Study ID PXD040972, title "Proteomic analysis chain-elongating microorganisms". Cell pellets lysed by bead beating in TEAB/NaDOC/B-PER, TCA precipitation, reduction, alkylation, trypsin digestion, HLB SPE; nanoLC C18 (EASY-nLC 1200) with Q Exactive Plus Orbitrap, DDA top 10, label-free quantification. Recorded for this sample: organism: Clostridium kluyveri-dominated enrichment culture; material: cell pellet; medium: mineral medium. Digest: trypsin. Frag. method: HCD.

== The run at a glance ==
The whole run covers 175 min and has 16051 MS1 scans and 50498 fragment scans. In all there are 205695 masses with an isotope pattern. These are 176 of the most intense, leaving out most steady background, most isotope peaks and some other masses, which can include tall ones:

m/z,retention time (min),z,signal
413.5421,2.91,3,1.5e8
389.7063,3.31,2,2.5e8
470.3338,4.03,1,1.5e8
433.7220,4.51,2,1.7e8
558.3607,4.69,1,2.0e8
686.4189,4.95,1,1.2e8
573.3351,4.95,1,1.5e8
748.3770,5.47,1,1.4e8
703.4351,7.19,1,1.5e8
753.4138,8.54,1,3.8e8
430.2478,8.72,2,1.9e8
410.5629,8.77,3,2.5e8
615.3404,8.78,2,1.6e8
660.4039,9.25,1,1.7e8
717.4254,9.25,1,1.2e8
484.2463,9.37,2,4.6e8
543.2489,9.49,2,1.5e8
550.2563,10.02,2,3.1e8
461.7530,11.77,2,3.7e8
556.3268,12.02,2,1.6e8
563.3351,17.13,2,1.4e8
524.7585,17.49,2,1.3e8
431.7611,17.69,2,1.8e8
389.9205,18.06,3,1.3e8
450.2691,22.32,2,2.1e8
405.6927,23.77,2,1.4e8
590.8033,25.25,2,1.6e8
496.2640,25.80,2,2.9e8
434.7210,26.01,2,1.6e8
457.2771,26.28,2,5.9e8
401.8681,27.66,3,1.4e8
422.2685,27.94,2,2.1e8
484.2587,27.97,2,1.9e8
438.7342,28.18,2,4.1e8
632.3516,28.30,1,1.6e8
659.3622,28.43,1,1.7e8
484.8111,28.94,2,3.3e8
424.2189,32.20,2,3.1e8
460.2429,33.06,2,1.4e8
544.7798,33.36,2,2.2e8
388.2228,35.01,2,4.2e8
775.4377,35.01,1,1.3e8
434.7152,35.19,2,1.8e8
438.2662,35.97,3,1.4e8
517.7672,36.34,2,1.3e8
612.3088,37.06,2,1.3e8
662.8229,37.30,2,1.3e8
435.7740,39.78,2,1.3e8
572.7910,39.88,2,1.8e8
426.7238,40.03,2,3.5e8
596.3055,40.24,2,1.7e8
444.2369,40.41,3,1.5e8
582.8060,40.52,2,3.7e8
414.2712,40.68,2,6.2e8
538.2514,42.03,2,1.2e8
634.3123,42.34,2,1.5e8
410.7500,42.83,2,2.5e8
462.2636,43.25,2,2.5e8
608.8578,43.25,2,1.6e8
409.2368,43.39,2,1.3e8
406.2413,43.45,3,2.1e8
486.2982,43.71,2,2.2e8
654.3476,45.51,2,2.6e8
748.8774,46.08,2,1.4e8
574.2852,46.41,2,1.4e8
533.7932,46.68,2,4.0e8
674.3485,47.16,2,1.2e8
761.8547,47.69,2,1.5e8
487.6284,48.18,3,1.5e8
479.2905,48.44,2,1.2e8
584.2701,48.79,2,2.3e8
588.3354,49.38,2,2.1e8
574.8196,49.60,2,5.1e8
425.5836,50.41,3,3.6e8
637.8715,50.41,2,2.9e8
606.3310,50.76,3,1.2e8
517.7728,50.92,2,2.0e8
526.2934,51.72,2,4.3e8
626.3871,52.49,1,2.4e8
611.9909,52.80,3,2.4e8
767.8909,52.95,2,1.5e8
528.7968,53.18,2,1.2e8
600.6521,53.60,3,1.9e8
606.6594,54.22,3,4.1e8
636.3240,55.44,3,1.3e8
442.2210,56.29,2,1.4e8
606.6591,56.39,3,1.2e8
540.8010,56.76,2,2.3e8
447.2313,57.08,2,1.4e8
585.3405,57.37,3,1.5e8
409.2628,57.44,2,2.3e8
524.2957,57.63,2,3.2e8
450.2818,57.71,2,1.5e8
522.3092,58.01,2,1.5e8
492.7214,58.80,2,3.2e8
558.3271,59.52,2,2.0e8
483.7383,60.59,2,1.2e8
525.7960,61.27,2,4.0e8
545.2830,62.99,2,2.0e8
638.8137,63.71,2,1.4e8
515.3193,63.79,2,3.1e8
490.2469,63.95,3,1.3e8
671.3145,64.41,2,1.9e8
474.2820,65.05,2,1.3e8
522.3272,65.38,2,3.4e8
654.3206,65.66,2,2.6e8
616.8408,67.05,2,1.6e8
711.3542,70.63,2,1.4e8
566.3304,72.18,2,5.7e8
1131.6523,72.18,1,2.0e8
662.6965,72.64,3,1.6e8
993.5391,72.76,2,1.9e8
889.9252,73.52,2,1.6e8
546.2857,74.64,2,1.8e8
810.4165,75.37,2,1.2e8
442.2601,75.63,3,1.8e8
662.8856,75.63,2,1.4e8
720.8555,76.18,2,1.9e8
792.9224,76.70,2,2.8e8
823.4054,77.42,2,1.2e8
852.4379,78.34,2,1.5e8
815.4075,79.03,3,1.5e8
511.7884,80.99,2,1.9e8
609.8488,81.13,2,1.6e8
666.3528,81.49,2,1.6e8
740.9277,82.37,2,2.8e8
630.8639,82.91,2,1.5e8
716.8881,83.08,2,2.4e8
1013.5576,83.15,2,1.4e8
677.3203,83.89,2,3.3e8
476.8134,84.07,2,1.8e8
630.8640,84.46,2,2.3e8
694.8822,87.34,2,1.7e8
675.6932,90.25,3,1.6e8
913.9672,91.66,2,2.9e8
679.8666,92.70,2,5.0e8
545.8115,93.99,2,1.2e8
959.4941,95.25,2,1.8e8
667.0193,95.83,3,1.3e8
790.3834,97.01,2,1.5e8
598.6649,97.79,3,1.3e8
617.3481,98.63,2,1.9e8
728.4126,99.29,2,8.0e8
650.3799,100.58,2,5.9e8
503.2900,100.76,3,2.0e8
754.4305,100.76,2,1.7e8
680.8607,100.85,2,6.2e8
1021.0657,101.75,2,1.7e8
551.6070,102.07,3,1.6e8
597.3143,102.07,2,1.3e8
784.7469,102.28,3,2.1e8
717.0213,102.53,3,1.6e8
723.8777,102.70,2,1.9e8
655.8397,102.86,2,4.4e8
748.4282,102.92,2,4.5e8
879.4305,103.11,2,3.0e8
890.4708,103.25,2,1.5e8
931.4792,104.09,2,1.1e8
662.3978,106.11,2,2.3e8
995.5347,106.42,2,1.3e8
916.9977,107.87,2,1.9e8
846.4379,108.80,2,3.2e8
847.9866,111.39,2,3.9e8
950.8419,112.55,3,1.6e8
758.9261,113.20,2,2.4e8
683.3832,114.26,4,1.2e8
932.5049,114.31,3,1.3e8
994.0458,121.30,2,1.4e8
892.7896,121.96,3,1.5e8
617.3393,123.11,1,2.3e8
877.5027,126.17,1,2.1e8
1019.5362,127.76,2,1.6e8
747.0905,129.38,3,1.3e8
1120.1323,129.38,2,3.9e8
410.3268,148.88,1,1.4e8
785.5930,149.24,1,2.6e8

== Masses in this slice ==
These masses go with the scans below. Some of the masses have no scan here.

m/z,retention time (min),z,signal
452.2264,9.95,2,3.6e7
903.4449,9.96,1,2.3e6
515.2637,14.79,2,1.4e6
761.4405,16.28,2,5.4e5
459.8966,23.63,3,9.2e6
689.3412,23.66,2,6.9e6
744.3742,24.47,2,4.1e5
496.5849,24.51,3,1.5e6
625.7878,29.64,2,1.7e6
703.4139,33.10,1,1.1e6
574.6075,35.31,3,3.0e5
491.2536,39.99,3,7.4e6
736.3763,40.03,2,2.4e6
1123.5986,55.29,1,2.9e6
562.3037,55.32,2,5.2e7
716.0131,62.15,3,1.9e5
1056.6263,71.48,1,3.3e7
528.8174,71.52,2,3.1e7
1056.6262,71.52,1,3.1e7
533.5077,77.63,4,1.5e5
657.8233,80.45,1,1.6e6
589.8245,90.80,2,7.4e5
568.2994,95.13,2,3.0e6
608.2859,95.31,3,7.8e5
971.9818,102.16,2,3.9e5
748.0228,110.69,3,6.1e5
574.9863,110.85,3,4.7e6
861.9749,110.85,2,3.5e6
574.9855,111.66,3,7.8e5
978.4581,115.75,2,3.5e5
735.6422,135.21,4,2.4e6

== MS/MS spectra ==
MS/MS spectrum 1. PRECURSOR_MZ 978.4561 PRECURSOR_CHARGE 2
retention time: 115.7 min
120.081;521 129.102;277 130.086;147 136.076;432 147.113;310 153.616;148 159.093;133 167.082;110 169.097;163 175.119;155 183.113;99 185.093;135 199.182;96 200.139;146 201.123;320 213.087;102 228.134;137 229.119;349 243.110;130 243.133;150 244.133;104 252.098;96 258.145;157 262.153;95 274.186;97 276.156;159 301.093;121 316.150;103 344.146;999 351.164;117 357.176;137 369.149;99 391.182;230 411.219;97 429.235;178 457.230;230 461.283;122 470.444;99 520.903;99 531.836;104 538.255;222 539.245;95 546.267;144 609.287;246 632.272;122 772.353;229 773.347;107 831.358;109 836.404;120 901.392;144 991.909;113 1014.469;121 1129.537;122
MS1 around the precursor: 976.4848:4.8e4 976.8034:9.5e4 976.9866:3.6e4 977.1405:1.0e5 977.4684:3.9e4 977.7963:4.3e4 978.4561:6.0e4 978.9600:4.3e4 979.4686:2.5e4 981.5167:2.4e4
Peptide call: IDDLLEENLEYAFDEK, confident
Fragment annotation: 120.08: imm. F; 129.10: y1-H2O; 130.09: y1-NH3; 136.08: imm. Y; 147.11: y1; 200.14: int(NL-CO); 201.12: a2; 228.13: int(NL); 229.12: b2; 243.13: int(LE); 258.15: y2-H2O; 276.16: y2; 316.15: a3; 344.15: b3; 357.18: int(ENL); 391.18: y3; 429.24: a4; 457.23: b4; 538.26: y4; 609.29: y5; 772.35: y6; 901.39: y7; 1014.47: y8

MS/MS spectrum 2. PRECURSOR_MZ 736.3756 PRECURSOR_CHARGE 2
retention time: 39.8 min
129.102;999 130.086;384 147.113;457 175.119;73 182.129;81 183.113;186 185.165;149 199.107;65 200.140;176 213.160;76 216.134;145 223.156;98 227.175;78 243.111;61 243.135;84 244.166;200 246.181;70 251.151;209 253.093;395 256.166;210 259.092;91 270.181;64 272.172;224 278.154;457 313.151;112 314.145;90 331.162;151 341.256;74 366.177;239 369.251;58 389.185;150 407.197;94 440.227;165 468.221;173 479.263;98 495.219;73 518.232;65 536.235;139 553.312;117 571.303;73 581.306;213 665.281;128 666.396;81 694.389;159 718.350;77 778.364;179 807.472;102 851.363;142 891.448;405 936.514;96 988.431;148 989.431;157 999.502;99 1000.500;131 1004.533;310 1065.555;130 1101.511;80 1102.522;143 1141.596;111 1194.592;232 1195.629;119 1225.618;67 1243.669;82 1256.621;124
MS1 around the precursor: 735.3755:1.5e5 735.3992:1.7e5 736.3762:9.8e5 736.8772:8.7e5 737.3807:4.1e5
Peptide call: SKDHLLLEEEMK, confident
Fragment annotation: 129.10: y1-H2O; 130.09: y1-NH3; 147.11: y1; 199.11: b2-NH3; 216.13: b2; 223.16: int(HL-CO); 227.18: int(LL); 243.14: int(LE); 251.15: int(HL); 253.09: int(DH); 259.09: int(EE); 278.15: y2; 313.15: b3-H2O; 331.16: b3; 366.18: int(DHL); 389.19: y3-H2O; 407.20: y3; 440.23: a4; 468.22: b4; 479.26: int(DHLL); 518.23: y4-H2O; 536.24: y4; 553.31: a5; 571.30: y9++; 581.31: b5; 665.28: y5; 666.40: a6; 694.39: b6; 778.36: y6; 807.47: b7; 891.45: y7; 936.51: b8; 1004.53: y8; 1065.56: b9; 1141.60: y9; 1194.59: b10; 1256.62: y10

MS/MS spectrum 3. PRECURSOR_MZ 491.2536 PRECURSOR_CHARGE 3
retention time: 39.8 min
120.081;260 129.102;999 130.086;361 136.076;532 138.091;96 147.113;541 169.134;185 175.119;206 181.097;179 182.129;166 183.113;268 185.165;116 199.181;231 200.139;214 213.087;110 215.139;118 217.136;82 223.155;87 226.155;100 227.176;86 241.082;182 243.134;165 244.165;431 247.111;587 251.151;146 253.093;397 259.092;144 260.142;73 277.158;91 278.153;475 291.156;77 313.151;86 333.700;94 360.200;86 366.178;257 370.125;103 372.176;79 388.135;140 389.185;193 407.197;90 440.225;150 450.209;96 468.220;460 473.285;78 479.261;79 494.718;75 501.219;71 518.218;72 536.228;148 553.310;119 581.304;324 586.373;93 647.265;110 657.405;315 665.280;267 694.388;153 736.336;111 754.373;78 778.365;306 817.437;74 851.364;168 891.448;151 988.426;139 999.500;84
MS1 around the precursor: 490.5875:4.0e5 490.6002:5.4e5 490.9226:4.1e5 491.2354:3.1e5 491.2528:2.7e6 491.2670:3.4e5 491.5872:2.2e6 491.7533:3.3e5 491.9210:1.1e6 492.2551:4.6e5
The same neutral mass as scan 2, in a different charge state and at about the same time. Recurring here: scan 2's b5, b6, y1, y2, y3, y5, y6 and y7.
Peptide call: SKDHLLLEEEMK, confident
Fragment annotation: 129.10: y1-H2O; 130.09: y1-NH3; 147.11: y1; 260.14: y2-H2O; 278.15: y2; 291.16: b5++; 313.15: b3-H2O; 366.18: int(DHL); 370.13: int(EEE-H2O); 372.18: int(LEE); 388.14: int(EEE); 389.19: y3-H2O; 407.20: y3; 440.23: a4; 450.21: b4-H2O; 468.22: b4; 479.26: int(DHLL); 501.22: int(LEEE); 553.31: a5; 581.30: b5; 647.27: y5-H2O; 665.28: y5; 694.39: b6; 778.37: y6; 891.45: y7

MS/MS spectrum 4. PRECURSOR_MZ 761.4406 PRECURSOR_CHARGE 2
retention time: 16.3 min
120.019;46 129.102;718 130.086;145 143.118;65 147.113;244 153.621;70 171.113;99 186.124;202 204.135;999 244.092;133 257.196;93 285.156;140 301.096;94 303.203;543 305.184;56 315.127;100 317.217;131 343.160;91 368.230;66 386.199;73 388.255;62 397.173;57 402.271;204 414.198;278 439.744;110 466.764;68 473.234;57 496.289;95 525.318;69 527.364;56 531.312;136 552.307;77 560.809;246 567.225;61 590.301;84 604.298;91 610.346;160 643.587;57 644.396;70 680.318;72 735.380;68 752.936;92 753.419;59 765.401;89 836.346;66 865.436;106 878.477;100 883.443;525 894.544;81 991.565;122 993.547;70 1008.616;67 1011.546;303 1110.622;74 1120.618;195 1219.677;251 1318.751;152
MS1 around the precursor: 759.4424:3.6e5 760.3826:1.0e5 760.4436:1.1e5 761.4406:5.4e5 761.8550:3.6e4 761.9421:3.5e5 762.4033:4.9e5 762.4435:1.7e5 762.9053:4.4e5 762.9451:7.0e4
Peptide call: KKEQNHLIEVVGK, likely
Fragment annotation: 129.10: y1-H2O; 130.09: y1-NH3; 147.11: y1; 186.12: y2-H2O; 204.14: y2; 257.20: b2; 303.20: y3; 368.23: b3-H2O; 402.27: y4; 439.74: b7++; 496.29: b8++; 531.31: y5; 552.31: b9-NH3++; 560.81: b9++; 610.35: b10++; 644.40: y6; 752.94: prec-NH3++; 765.40: b6; 878.48: b7; 894.54: y8; 991.57: b8; 1120.62: b9; 1219.68: b10; 1318.75: b11

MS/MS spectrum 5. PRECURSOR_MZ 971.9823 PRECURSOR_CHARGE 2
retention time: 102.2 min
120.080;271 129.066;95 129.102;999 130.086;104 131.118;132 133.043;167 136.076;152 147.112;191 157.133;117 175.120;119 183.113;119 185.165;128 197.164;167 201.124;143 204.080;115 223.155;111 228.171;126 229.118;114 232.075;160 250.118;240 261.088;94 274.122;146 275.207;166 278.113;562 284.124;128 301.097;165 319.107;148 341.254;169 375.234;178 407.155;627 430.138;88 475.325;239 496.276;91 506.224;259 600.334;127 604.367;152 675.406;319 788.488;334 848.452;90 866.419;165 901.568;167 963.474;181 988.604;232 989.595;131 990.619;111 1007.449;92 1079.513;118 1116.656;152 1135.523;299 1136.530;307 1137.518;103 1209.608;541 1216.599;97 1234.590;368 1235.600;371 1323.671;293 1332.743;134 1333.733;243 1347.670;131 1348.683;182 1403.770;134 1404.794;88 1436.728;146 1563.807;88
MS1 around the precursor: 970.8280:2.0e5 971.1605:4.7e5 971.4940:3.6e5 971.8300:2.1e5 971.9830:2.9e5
Peptide call: NYEVINPFVSSTTDSLR selected as M+1, confident
Fragment annotation: 120.08: imm. F; 136.08: imm. Y; 175.12: y1; 250.12: a2; 261.09: b2-NH3; 278.11: b2; 375.23: y3; 407.16: b3; 506.22: b4; 866.42: y8; 1209.61: y11; 1436.73: y13

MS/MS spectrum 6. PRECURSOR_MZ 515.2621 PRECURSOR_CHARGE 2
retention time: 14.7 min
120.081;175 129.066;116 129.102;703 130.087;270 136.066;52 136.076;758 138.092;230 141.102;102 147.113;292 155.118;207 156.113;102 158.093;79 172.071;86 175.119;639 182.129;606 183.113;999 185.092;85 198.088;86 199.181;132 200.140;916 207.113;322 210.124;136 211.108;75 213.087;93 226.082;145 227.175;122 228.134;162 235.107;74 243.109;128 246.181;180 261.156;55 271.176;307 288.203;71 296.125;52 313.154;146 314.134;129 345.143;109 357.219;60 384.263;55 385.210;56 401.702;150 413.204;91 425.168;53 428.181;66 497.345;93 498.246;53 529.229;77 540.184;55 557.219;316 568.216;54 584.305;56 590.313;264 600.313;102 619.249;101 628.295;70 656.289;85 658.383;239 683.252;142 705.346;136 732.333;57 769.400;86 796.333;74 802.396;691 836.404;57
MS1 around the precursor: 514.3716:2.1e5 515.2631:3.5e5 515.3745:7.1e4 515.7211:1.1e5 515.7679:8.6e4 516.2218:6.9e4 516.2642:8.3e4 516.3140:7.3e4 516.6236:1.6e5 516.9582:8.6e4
Peptide call: NIPDTDNIK, likely
Fragment annotation: 129.10: y1-H2O; 130.09: y1-NH3; 147.11: y1; 200.14: a2; 210.12: b2-H2O; 211.11: b2-NH3; 228.13: b2; 296.13: int(PDT-H2O); 314.13: int(PDT); 401.70: y7++; 590.31: y5; 628.30: a6; 656.29: b6; 705.35: y6; 802.40: y7

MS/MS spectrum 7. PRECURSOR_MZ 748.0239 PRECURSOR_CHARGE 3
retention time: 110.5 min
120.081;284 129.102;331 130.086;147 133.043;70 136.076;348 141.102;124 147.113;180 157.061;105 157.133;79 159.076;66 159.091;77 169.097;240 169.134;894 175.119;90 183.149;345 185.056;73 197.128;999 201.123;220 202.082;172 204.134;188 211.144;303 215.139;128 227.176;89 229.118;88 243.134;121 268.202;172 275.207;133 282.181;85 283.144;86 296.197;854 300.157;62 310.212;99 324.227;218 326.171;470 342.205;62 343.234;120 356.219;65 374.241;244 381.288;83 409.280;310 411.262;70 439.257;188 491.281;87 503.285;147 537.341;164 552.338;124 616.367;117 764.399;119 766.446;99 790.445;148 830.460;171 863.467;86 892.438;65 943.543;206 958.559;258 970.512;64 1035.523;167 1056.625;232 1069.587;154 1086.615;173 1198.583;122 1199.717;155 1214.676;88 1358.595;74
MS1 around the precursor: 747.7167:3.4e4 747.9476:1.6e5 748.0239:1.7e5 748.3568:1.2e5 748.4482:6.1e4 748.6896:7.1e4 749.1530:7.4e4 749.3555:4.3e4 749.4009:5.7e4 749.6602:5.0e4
Peptide call: SNPVEILMC[+57.0215]YGDVC[+57.0215]ITDKK, probable
Fragment annotation: 129.10: y1-H2O; 130.09: y1-NH3; 133.04: imm. C(cam); 136.08: imm. Y; 147.11: y1; 185.06: b2-NH3; 202.08: b2; 275.21: y2; 491.28: y4; 764.40: y6; 863.47: y7; 1035.52: y9; 1198.58: y10; 1358.60: y11

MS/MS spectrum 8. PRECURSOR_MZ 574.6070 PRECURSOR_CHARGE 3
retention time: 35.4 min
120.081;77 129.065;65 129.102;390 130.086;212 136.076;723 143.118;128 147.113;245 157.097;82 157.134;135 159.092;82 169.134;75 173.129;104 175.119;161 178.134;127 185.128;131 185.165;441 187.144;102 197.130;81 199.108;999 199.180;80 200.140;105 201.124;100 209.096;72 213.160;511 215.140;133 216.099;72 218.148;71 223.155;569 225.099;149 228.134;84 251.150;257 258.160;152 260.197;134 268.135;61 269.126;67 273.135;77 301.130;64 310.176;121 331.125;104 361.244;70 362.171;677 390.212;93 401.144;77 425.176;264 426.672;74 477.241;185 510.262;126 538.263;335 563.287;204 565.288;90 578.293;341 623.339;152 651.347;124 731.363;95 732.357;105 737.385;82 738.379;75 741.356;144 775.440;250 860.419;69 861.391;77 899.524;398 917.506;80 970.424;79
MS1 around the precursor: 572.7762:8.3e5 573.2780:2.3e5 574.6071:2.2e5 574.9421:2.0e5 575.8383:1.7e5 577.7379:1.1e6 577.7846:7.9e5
Peptide call: HSEAIITNDYTSSQR, confident
Fragment annotation: 136.08: imm. Y; 175.12: y1; 225.10: b2; 331.13: int(TND); 362.17: y6-H2O++; 390.21: y3; 425.18: b4; 477.24: y4; 538.26: b5; 578.29: y5; 651.35: b6; 741.36: y6; 970.42: y8

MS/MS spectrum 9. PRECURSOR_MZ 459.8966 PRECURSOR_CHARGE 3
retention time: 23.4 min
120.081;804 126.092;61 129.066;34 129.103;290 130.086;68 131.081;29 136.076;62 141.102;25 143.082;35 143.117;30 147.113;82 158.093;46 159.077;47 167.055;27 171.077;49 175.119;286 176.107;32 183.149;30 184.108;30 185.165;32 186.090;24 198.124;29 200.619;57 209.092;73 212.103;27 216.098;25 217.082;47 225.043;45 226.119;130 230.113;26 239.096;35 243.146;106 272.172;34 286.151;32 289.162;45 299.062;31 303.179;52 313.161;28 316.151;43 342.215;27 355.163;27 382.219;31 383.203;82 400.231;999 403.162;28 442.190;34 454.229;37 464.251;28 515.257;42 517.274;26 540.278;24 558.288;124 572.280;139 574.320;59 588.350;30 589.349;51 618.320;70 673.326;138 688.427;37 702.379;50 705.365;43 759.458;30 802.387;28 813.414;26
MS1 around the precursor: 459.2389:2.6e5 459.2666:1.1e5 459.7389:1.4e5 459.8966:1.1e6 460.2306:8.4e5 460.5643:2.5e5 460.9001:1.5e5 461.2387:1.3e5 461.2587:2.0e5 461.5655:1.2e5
Peptide call: NKTDVFTGDPQR, confident
Fragment annotation: 120.08: imm. F; 131.08: int(TG-CO); 158.09: y1-NH3; 159.08: int(TG); 175.12: y1; 200.62: y3++; 217.08: int(TD); 226.12: b2-NH3; 230.11: b4++; 243.15: b2; 286.15: y2-NH3; 303.18: y2; 316.15: int(TDV); 382.22: y3-H2O; 383.20: y3-NH3; 400.23: y3; 442.19: b4-NH3; 515.26: y4; 540.28: b5-H2O; 558.29: b5; 572.28: y5; 673.33: y6; 705.37: b6; 802.39: y7-H2O

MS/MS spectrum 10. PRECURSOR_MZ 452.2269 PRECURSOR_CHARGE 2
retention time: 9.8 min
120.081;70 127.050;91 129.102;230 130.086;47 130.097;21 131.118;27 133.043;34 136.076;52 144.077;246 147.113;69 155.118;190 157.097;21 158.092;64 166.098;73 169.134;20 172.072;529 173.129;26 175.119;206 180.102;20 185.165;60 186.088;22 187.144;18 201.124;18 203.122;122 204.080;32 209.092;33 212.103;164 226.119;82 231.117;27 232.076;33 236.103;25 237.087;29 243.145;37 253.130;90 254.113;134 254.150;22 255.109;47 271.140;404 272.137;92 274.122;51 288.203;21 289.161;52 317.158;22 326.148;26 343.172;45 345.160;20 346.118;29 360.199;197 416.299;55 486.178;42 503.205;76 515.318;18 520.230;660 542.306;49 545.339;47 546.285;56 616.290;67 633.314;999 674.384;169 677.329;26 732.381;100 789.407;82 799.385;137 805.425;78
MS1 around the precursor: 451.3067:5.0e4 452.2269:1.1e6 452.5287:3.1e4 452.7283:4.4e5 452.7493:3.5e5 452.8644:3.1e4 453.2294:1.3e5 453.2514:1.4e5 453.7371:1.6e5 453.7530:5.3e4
Peptide call: NGVIC[+57.0215]ANR, confident
Fragment annotation: 129.10: int(GV-CO); 133.04: imm. C(cam); 144.08: a2; 157.10: int(GV); 158.09: y1-NH3; 172.07: b2; 175.12: y1; 186.09: int(AN); 204.08: int(C[+57.0215]A-CO); 232.08: int(C[+57.0215]A); 243.15: a3; 253.13: b3-H2O; 254.11: b3-NH3; 271.14: b3; 272.14: y2-NH3; 274.12: int(IC[+57.0215]); 289.16: y2; 317.16: y5++; 343.17: y3-NH3; 345.16: int(IC[+57.0215]A); 346.12: int(C[+57.0215]AN); 360.20: y3; 503.21: y4-NH3; 520.23: y4; 616.29: y5-NH3; 633.31: y5; 732.38: y6; 789.41: y7

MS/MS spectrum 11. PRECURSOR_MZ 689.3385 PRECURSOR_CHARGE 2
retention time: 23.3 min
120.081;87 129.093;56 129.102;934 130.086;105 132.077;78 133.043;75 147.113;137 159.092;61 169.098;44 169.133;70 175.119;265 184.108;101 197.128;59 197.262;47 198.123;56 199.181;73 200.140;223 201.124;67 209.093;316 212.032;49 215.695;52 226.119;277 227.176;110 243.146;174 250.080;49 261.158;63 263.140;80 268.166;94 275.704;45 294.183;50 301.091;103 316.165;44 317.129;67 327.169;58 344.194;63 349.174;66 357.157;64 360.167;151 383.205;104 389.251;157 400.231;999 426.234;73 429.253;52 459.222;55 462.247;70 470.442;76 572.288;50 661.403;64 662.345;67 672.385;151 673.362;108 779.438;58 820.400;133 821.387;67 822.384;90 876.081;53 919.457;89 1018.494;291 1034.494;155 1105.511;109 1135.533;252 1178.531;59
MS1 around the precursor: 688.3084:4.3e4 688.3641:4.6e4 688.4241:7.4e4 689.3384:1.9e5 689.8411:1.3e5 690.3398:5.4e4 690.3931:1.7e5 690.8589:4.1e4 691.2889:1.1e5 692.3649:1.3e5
Same neutral mass as scan 9, at another charge and at about the same time. The peaks in common include scan 9's b2, y1, y3 and y5.
Peptide call: NKTDVFTGDPQR, confident
Fragment annotation: 120.08: imm. F; 175.12: y1; 226.12: b2-NH3; 243.15: b2; 327.17: b3-NH3; 344.19: b3; 383.21: y3-NH3; 400.23: y3; 459.22: b4; 572.29: y5; 820.40: y7; 919.46: y8; 1034.49: y9; 1135.53: y10

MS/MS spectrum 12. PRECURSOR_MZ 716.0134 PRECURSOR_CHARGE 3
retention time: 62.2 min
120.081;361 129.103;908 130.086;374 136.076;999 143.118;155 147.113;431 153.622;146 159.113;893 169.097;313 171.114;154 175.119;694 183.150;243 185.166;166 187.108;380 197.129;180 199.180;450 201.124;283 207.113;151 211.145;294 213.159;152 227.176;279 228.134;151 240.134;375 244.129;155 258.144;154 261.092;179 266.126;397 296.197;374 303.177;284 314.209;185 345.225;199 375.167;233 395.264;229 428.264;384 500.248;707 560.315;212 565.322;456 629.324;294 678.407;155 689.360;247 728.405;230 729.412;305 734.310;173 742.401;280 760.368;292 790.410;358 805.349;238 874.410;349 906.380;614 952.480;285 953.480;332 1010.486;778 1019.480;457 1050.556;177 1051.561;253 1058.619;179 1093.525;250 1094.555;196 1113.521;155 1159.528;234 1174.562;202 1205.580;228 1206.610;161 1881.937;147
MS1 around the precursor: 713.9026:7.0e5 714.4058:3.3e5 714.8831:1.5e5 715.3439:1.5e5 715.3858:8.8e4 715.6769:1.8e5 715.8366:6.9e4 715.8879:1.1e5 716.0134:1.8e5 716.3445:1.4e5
Peptide call: DRVEPYNLGDNEIHM[+15.9949]AVR selected as M+2, probable
Fragment annotation: 136.08: imm. Y; 175.12: y1; 345.23: y3; 428.26: y4-CH4SO; 500.25: b4; 565.32: y5-CH4SO; 629.32: y5; 678.41: y6-CH4SO; 742.40: y6; 760.37: b6; 874.41: b7; 1159.53: b10

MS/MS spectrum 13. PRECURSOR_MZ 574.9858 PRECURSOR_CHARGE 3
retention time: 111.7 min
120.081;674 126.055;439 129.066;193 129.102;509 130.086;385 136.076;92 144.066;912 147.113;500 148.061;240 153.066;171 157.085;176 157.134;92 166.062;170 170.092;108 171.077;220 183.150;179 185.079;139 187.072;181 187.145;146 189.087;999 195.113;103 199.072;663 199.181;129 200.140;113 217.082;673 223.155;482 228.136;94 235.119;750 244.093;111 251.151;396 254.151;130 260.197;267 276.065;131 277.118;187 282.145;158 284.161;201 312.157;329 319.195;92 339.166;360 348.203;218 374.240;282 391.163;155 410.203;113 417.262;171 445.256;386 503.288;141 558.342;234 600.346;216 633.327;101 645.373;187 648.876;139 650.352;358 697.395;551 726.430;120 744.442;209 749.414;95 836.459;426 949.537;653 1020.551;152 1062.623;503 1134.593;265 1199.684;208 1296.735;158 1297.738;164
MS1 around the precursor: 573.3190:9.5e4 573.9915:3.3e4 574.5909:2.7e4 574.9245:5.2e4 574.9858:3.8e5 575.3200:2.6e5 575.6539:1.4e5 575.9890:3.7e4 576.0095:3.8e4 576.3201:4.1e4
Peptide call: DTLPPHILSVFENLK, confident
Fragment annotation: 120.08: imm. F; 129.10: y1-H2O; 130.09: y1-NH3; 147.11: y1; 189.09: a2; 195.11: int(PP); 199.07: b2-H2O; 200.14: int(NL-CO); 217.08: b2; 223.16: int(HI-CO); 228.14: int(NL); 235.12: int(PH); 244.09: int(EN); 251.15: int(HI); 260.20: y2; 277.12: int(FE); 312.16: b3-H2O; 348.20: int(PHI); 374.24: y3; 391.16: int(FEN); 445.26: int(LPPH); 503.29: y4; 558.34: int(PPHIL); 600.35: y10++; 633.33: y5-NH3; 645.37: int(PPHILS); 648.88: y11++; 650.35: y5; 697.40: y12++; 749.41: y6; 836.46: y7; 949.54: y8; 1062.62: y9; 1199.68: y10; 1296.74: y11; 1297.74: y11 M+1

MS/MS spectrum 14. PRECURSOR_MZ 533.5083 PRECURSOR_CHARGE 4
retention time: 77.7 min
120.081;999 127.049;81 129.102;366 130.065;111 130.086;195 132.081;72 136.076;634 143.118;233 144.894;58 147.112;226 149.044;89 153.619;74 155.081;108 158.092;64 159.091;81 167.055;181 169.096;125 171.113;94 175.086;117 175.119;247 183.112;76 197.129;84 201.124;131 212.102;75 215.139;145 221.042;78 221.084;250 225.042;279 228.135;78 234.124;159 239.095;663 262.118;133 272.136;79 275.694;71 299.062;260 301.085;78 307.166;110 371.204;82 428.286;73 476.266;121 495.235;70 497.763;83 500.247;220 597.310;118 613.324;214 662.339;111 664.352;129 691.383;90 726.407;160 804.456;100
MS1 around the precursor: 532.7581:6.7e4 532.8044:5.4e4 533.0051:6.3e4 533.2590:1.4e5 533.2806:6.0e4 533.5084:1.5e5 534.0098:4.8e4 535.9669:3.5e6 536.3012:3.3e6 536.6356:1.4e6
Peptide call: DRVEPYN[+0.9840]LGDNEIHMAVR selected as M+2, possible; else DRVEPYNLGDN[+0.9840]EIHMAVR selected as M+2, unlikely
Fragment annotation (top candidate): 136.08: imm. Y; 158.09: y1-NH3; 175.12: y1; 272.14: b2; 307.17: y5++; 371.20: b3; 476.27: y4; 500.25: b4; 613.32: y5; 726.41: y6

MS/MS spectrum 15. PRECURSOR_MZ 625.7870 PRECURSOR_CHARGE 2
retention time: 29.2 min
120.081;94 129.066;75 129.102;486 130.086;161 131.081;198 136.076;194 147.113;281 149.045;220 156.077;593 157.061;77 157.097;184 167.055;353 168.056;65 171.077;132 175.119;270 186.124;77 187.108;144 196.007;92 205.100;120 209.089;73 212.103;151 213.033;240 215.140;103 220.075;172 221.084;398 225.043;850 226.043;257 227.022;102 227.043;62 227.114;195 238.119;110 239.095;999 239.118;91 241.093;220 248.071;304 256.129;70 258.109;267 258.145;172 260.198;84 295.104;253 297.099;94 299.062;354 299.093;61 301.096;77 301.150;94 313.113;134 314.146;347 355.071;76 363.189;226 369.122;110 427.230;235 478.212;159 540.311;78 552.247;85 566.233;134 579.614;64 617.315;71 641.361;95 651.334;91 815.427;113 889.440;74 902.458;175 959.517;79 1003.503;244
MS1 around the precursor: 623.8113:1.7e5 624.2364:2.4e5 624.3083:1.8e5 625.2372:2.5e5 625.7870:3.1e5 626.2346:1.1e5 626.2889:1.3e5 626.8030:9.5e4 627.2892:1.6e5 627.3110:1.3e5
Peptide call: SC[+57.0215]TSSSTILSAH, confident
Fragment annotation: 156.08: y1; 220.08: a2; 227.11: y2; 248.07: b2; 314.15: y3; 427.23: y4; 540.31: y5; 641.36: y6; 815.43: y8; 902.46: y9; 1003.50: y10

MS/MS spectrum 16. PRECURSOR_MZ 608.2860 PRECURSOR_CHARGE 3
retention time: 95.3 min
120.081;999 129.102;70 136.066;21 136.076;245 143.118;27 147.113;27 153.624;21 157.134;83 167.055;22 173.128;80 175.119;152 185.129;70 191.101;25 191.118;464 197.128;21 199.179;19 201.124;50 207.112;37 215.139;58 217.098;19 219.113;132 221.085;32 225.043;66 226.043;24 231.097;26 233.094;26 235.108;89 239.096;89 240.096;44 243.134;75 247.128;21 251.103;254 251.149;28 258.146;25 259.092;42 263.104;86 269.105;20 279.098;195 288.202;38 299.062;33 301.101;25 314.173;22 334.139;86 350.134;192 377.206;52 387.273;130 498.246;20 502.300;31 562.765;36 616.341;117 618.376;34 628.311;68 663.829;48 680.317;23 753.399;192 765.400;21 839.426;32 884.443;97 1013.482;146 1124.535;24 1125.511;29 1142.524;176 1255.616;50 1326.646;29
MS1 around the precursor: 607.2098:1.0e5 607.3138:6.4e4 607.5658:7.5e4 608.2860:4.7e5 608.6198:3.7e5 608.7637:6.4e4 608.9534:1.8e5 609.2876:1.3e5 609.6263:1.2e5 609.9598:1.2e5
Peptide call: AFDYALEEMHNDVLR, confident
Fragment annotation: 120.08: imm. F; 136.08: imm. Y; 157.13: int(AL-CO); 175.12: y1; 185.13: int(AL); 191.12: a2; 207.11: int(YA-CO); 215.14: int(LE-CO); 219.11: b2; 231.10: int(EE-CO); 235.11: int(YA); 243.13: int(LE); 251.10: int(DY-CO); 259.09: int(EE); 263.10: int(FD); 269.11: int(MH); 279.10: int(DY); 288.20: y2; 314.17: int(ALE); 334.14: b3; 350.13: int(DYA); 377.21: y6++; 387.27: y3; 498.25: y8-H2O++; 502.30: y4; 562.77: y9-H2O++; 616.34: y5; 628.31: y10++; 663.83: y11++; 753.40: y6; 884.44: y7; 1013.48: y8; 1125.51: y9-NH3; 1142.52: y9; 1255.62: y10; 1326.65: y11

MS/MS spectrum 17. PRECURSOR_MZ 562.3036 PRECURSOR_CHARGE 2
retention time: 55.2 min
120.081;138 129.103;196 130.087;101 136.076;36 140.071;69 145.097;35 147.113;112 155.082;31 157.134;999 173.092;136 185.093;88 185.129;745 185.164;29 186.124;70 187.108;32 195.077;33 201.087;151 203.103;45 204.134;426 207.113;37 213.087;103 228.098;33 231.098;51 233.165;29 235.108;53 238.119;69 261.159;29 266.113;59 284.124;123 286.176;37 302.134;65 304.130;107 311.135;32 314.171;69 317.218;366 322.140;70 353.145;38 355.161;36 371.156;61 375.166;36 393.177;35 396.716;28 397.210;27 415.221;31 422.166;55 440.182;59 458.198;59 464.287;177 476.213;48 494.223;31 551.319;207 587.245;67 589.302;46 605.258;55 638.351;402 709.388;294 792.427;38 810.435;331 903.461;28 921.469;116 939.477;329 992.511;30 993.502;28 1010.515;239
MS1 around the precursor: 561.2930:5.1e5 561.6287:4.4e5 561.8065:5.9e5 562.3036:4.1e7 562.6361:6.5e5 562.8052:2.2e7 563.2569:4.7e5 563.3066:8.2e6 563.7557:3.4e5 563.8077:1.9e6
Peptide call: LAETASSFLGK, confident
Fragment annotation: 120.08: imm. F; 129.10: y1-H2O; 130.09: y1-NH3; 145.10: int(TA-CO); 147.11: y1; 155.08: int(TA-H2O); 157.13: a2; 173.09: int(TA); 185.13: b2; 186.12: y2-H2O; 187.11: y2-NH3; 201.09: int(AE); 203.10: int(ET-CO); 204.13: y2; 207.11: int(SF-CO); 213.09: int(ET-H2O); 231.10: int(ET); 233.17: int(FL-CO); 235.11: int(SF); 261.16: int(FL); 284.12: int(AET-H2O); 286.18: a3; 302.13: int(AET); 304.13: int(SSF-H2O); 314.17: b3; 317.22: y3; 322.14: int(SSF); 393.18: int(ASSF); 396.72: y8-H2O++; 397.21: b4-H2O; 415.22: b4; 464.29: y4; 551.32: y5; 638.35: y6; 709.39: y7; 792.43: y8-H2O; 810.44: y8; 921.47: y9-H2O; 939.48: y9; 992.51: y10-H2O; 1010.52: y10

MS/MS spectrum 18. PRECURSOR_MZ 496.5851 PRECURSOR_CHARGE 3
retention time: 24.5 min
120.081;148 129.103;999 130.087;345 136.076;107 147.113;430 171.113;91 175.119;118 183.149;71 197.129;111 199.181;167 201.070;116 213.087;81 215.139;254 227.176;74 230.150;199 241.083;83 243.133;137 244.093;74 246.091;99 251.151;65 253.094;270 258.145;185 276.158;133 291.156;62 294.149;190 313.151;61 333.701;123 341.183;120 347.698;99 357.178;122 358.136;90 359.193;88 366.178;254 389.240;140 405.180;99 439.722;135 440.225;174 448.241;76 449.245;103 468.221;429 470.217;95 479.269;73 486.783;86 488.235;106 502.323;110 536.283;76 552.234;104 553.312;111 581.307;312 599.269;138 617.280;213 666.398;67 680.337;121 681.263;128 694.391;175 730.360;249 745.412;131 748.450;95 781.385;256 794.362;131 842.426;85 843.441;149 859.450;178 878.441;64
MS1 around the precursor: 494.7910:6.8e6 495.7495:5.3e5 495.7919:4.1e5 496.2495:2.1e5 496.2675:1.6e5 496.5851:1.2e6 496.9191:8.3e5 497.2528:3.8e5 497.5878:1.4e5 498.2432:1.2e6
Compared with scan 3, the neutral mass is about 15.99 Da heavier. Recurring here: that scan's b4, b5, b5++, b6 and y1. Shifted by that mass: that scan's y2 to 294.15, y6 to 794.36.
Peptide call: SKDHLLLEEEM[+15.9949]K, confident
Fragment annotation: 129.10: y1-H2O; 130.09: y1-NH3; 147.11: y1; 230.15: y2-CH4SO; 291.16: b5++; 294.15: y2; 313.15: b3-H2O; 347.70: b6++; 359.19: y3-CH4SO; 366.18: int(DHL); 405.18: y3-H2O; 440.23: a4; 468.22: b4; 488.24: y4-CH4SO; 552.23: y4; 553.31: a5; 581.31: b5; 617.28: y5-CH4SO; 666.40: a6; 694.39: b6; 730.36: y6-CH4SO; 794.36: y6
Likely co-fragmented peptide: MNNELIEK/2 at m/z 495.75, with 246.09: b2; 276.16: y2; 389.24: y3; 502.32: y4; 745.41: y6; 859.45: y7

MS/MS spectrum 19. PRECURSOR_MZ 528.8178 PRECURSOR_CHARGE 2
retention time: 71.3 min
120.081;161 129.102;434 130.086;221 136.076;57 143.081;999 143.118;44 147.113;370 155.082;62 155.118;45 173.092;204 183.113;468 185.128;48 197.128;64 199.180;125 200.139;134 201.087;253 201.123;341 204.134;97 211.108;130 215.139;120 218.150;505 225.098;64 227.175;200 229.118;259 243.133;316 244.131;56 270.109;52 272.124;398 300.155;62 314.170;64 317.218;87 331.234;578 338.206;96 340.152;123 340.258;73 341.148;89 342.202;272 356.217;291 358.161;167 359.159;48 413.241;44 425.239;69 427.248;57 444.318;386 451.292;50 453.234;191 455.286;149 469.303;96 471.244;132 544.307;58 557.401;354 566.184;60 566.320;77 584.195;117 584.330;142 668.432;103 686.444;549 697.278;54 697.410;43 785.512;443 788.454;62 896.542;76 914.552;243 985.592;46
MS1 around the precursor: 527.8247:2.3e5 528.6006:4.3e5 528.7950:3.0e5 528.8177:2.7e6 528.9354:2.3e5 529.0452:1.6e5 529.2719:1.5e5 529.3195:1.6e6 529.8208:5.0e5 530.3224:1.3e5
Peptide call: AAEVELLLAK, confident
Fragment annotation: 129.10: y1-H2O; 130.09: y1-NH3; 143.08: b2; 147.11: y1; 173.09: int(AE-CO); 185.13: int(LA); 199.18: int(LL-CO); 200.14: y2-H2O; 201.09: int(AE); 201.12: y2-NH3; 211.11: int(EV-H2O); 215.14: int(EL-CO); 218.15: y2; 227.18: int(LL); 229.12: int(EV); 243.13: int(EL); 244.13: a3; 272.12: b3; 300.16: int(AEV); 331.23: y3; 338.21: int(ELL-H2O); 340.15: int(EVE-H2O); 340.26: int(LLL); 342.20: int(VEL); 356.22: int(ELL); 358.16: int(EVE); 444.32: y4; 455.29: int(VELL); 469.30: int(ELLL); 471.24: int(EVEL); 557.40: y5; 668.43: y6-H2O; 686.44: y6; 785.51: y7; 896.54: y8-H2O; 914.55: y8; 985.59: y9

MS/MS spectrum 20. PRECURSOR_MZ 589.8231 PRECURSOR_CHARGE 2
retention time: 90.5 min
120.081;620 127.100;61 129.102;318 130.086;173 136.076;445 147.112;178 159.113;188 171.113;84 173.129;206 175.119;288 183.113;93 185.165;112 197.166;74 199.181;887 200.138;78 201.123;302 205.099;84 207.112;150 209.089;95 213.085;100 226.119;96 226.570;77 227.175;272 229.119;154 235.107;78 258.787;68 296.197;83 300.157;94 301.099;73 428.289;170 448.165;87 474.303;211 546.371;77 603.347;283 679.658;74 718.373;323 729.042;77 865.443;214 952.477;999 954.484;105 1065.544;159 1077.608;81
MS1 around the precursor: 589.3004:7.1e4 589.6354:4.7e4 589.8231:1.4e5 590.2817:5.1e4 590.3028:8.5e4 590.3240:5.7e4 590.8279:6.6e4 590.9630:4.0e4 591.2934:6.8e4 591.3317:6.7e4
Peptide call: LLSFDESVLR, confident
Fragment annotation: 120.08: imm. F; 173.13: int(LS-CO); 175.12: y1; 183.11: int(LS-H2O); 199.18: a2; 201.12: int(LS); 207.11: int(SF-CO); 227.18: b2; 235.11: int(SF); 296.20: b3-H2O; 474.30: y4; 603.35: y5; 718.37: y6; 865.44: y7; 952.48: y8

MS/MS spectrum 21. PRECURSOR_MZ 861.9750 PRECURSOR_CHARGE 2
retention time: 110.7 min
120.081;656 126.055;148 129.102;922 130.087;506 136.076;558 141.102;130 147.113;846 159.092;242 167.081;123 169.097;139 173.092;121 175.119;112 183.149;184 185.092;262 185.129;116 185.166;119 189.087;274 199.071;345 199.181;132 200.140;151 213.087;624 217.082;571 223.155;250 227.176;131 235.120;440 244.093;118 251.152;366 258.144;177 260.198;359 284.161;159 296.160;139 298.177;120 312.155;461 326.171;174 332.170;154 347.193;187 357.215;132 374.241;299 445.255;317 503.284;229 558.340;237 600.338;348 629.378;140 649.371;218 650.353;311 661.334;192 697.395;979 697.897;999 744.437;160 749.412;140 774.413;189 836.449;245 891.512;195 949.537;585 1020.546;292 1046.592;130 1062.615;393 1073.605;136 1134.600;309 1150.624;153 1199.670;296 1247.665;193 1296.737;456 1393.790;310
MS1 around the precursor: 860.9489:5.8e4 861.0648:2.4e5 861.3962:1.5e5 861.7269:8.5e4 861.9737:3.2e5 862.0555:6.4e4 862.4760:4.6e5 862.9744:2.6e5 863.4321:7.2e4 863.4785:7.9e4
Same neutral mass as scan 13, at another charge. Shared peaks include that scan's y6, y7, y8, y9, y10, y10++, y11 and y12++.
Peptide call: DTLPPHILSVFENLK, confident
Fragment annotation: 120.08: imm. F; 129.10: y1-H2O; 130.09: y1-NH3; 147.11: y1; 189.09: a2; 199.07: b2-H2O; 199.18: int(IL-CO); 217.08: b2; 223.16: int(HI-CO); 227.18: int(IL); 235.12: int(PH); 244.09: int(EN); 251.15: int(HI); 260.20: y2; 312.16: b3-H2O; 332.17: int(PPH); 357.22: y3-NH3; 374.24: y3; 445.26: int(LPPH); 503.28: y4; 558.34: int(PPHIL); 600.34: y10++; 650.35: y5; 661.33: b6; 697.40: y12++; 697.90: y12++ M+1; 749.41: y6; 774.41: b7; 836.45: y7; 949.54: y8; 1062.62: y9; 1073.61: b10; 1199.67: y10; 1296.74: y11; 1393.79: y12

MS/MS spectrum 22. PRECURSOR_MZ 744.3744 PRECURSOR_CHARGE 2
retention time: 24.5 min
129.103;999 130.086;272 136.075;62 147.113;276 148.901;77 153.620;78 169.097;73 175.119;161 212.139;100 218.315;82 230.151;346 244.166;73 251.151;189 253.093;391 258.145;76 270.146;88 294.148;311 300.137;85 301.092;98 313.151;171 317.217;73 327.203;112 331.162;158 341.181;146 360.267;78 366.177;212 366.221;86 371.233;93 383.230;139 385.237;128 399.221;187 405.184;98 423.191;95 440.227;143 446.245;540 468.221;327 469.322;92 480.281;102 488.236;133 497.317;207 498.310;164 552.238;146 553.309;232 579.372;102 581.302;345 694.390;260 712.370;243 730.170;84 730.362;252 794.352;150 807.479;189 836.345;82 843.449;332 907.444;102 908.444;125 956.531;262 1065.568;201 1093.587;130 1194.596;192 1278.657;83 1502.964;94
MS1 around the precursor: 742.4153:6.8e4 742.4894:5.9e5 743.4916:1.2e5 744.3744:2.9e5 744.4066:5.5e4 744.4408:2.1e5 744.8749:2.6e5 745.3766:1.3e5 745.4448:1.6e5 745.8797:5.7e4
Same neutral mass as scan 18, in a different charge state and at about the same time. Recurring here: that scan's b4, b5, b6, y1, y2, y4 and y6.
Peptide call: SKDHLLLEEEM[+15.9949]K, confident
Fragment annotation: 129.10: y1-H2O; 130.09: y1-NH3; 147.11: y1; 230.15: y2-CH4SO; 294.15: y2; 313.15: b3-H2O; 331.16: b3; 366.18: int(DHL); 405.18: y3-H2O; 423.19: y3; 440.23: a4; 468.22: b4; 488.24: y4-CH4SO; 552.24: y4; 553.31: a5; 581.30: b5; 694.39: b6; 730.36: y6-CH4SO; 794.35: y6; 807.48: b7; 843.45: y7-CH4SO; 907.44: y7; 956.53: y8-CH4SO; 1065.57: b9; 1093.59: y9-CH4SO; 1194.60: b10

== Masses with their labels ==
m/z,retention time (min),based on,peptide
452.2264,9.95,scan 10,NGVIC[+57.0215]ANR
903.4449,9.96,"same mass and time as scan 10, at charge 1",NGVIC[+57.0215]ANR
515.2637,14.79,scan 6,NIPDTDNIK (uncertain)
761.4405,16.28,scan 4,KKEQNHLIEVVGK (uncertain)
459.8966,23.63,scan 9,NKTDVFTGDPQR
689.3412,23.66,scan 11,NKTDVFTGDPQR
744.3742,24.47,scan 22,SKDHLLLEEEM[+15.9949]K
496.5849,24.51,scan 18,SKDHLLLEEEM[+15.9949]K
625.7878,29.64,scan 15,SC[+57.0215]TSSSTILSAH
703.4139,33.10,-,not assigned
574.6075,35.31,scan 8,HSEAIITNDYTSSQR
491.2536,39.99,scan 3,SKDHLLLEEEMK
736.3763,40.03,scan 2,SKDHLLLEEEMK
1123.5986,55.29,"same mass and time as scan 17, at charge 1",LAETASSFLGK
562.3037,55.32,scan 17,LAETASSFLGK
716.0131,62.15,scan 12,DRVEPYNLGDNEIHM[+15.9949]AVR selected as M+2
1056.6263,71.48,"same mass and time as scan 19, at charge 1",AAEVELLLAK
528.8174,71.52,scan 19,AAEVELLLAK
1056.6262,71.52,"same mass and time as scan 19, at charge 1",AAEVELLLAK
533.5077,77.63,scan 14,DRVEPYN[+0.9840]LGDNEIHMAVR selected as M+2 (uncertain)
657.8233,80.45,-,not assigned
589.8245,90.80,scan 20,LLSFDESVLR
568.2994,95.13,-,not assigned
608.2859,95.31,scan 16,AFDYALEEMHNDVLR
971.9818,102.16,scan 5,NYEVINPFVSSTTDSLR selected as M+1
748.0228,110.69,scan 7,SNPVEILMC[+57.0215]YGDVC[+57.0215]ITDKK
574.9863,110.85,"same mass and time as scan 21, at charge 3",DTLPPHILSVFENLK
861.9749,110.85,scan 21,DTLPPHILSVFENLK
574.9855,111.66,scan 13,DTLPPHILSVFENLK
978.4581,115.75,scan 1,IDDLLEENLEYAFDEK
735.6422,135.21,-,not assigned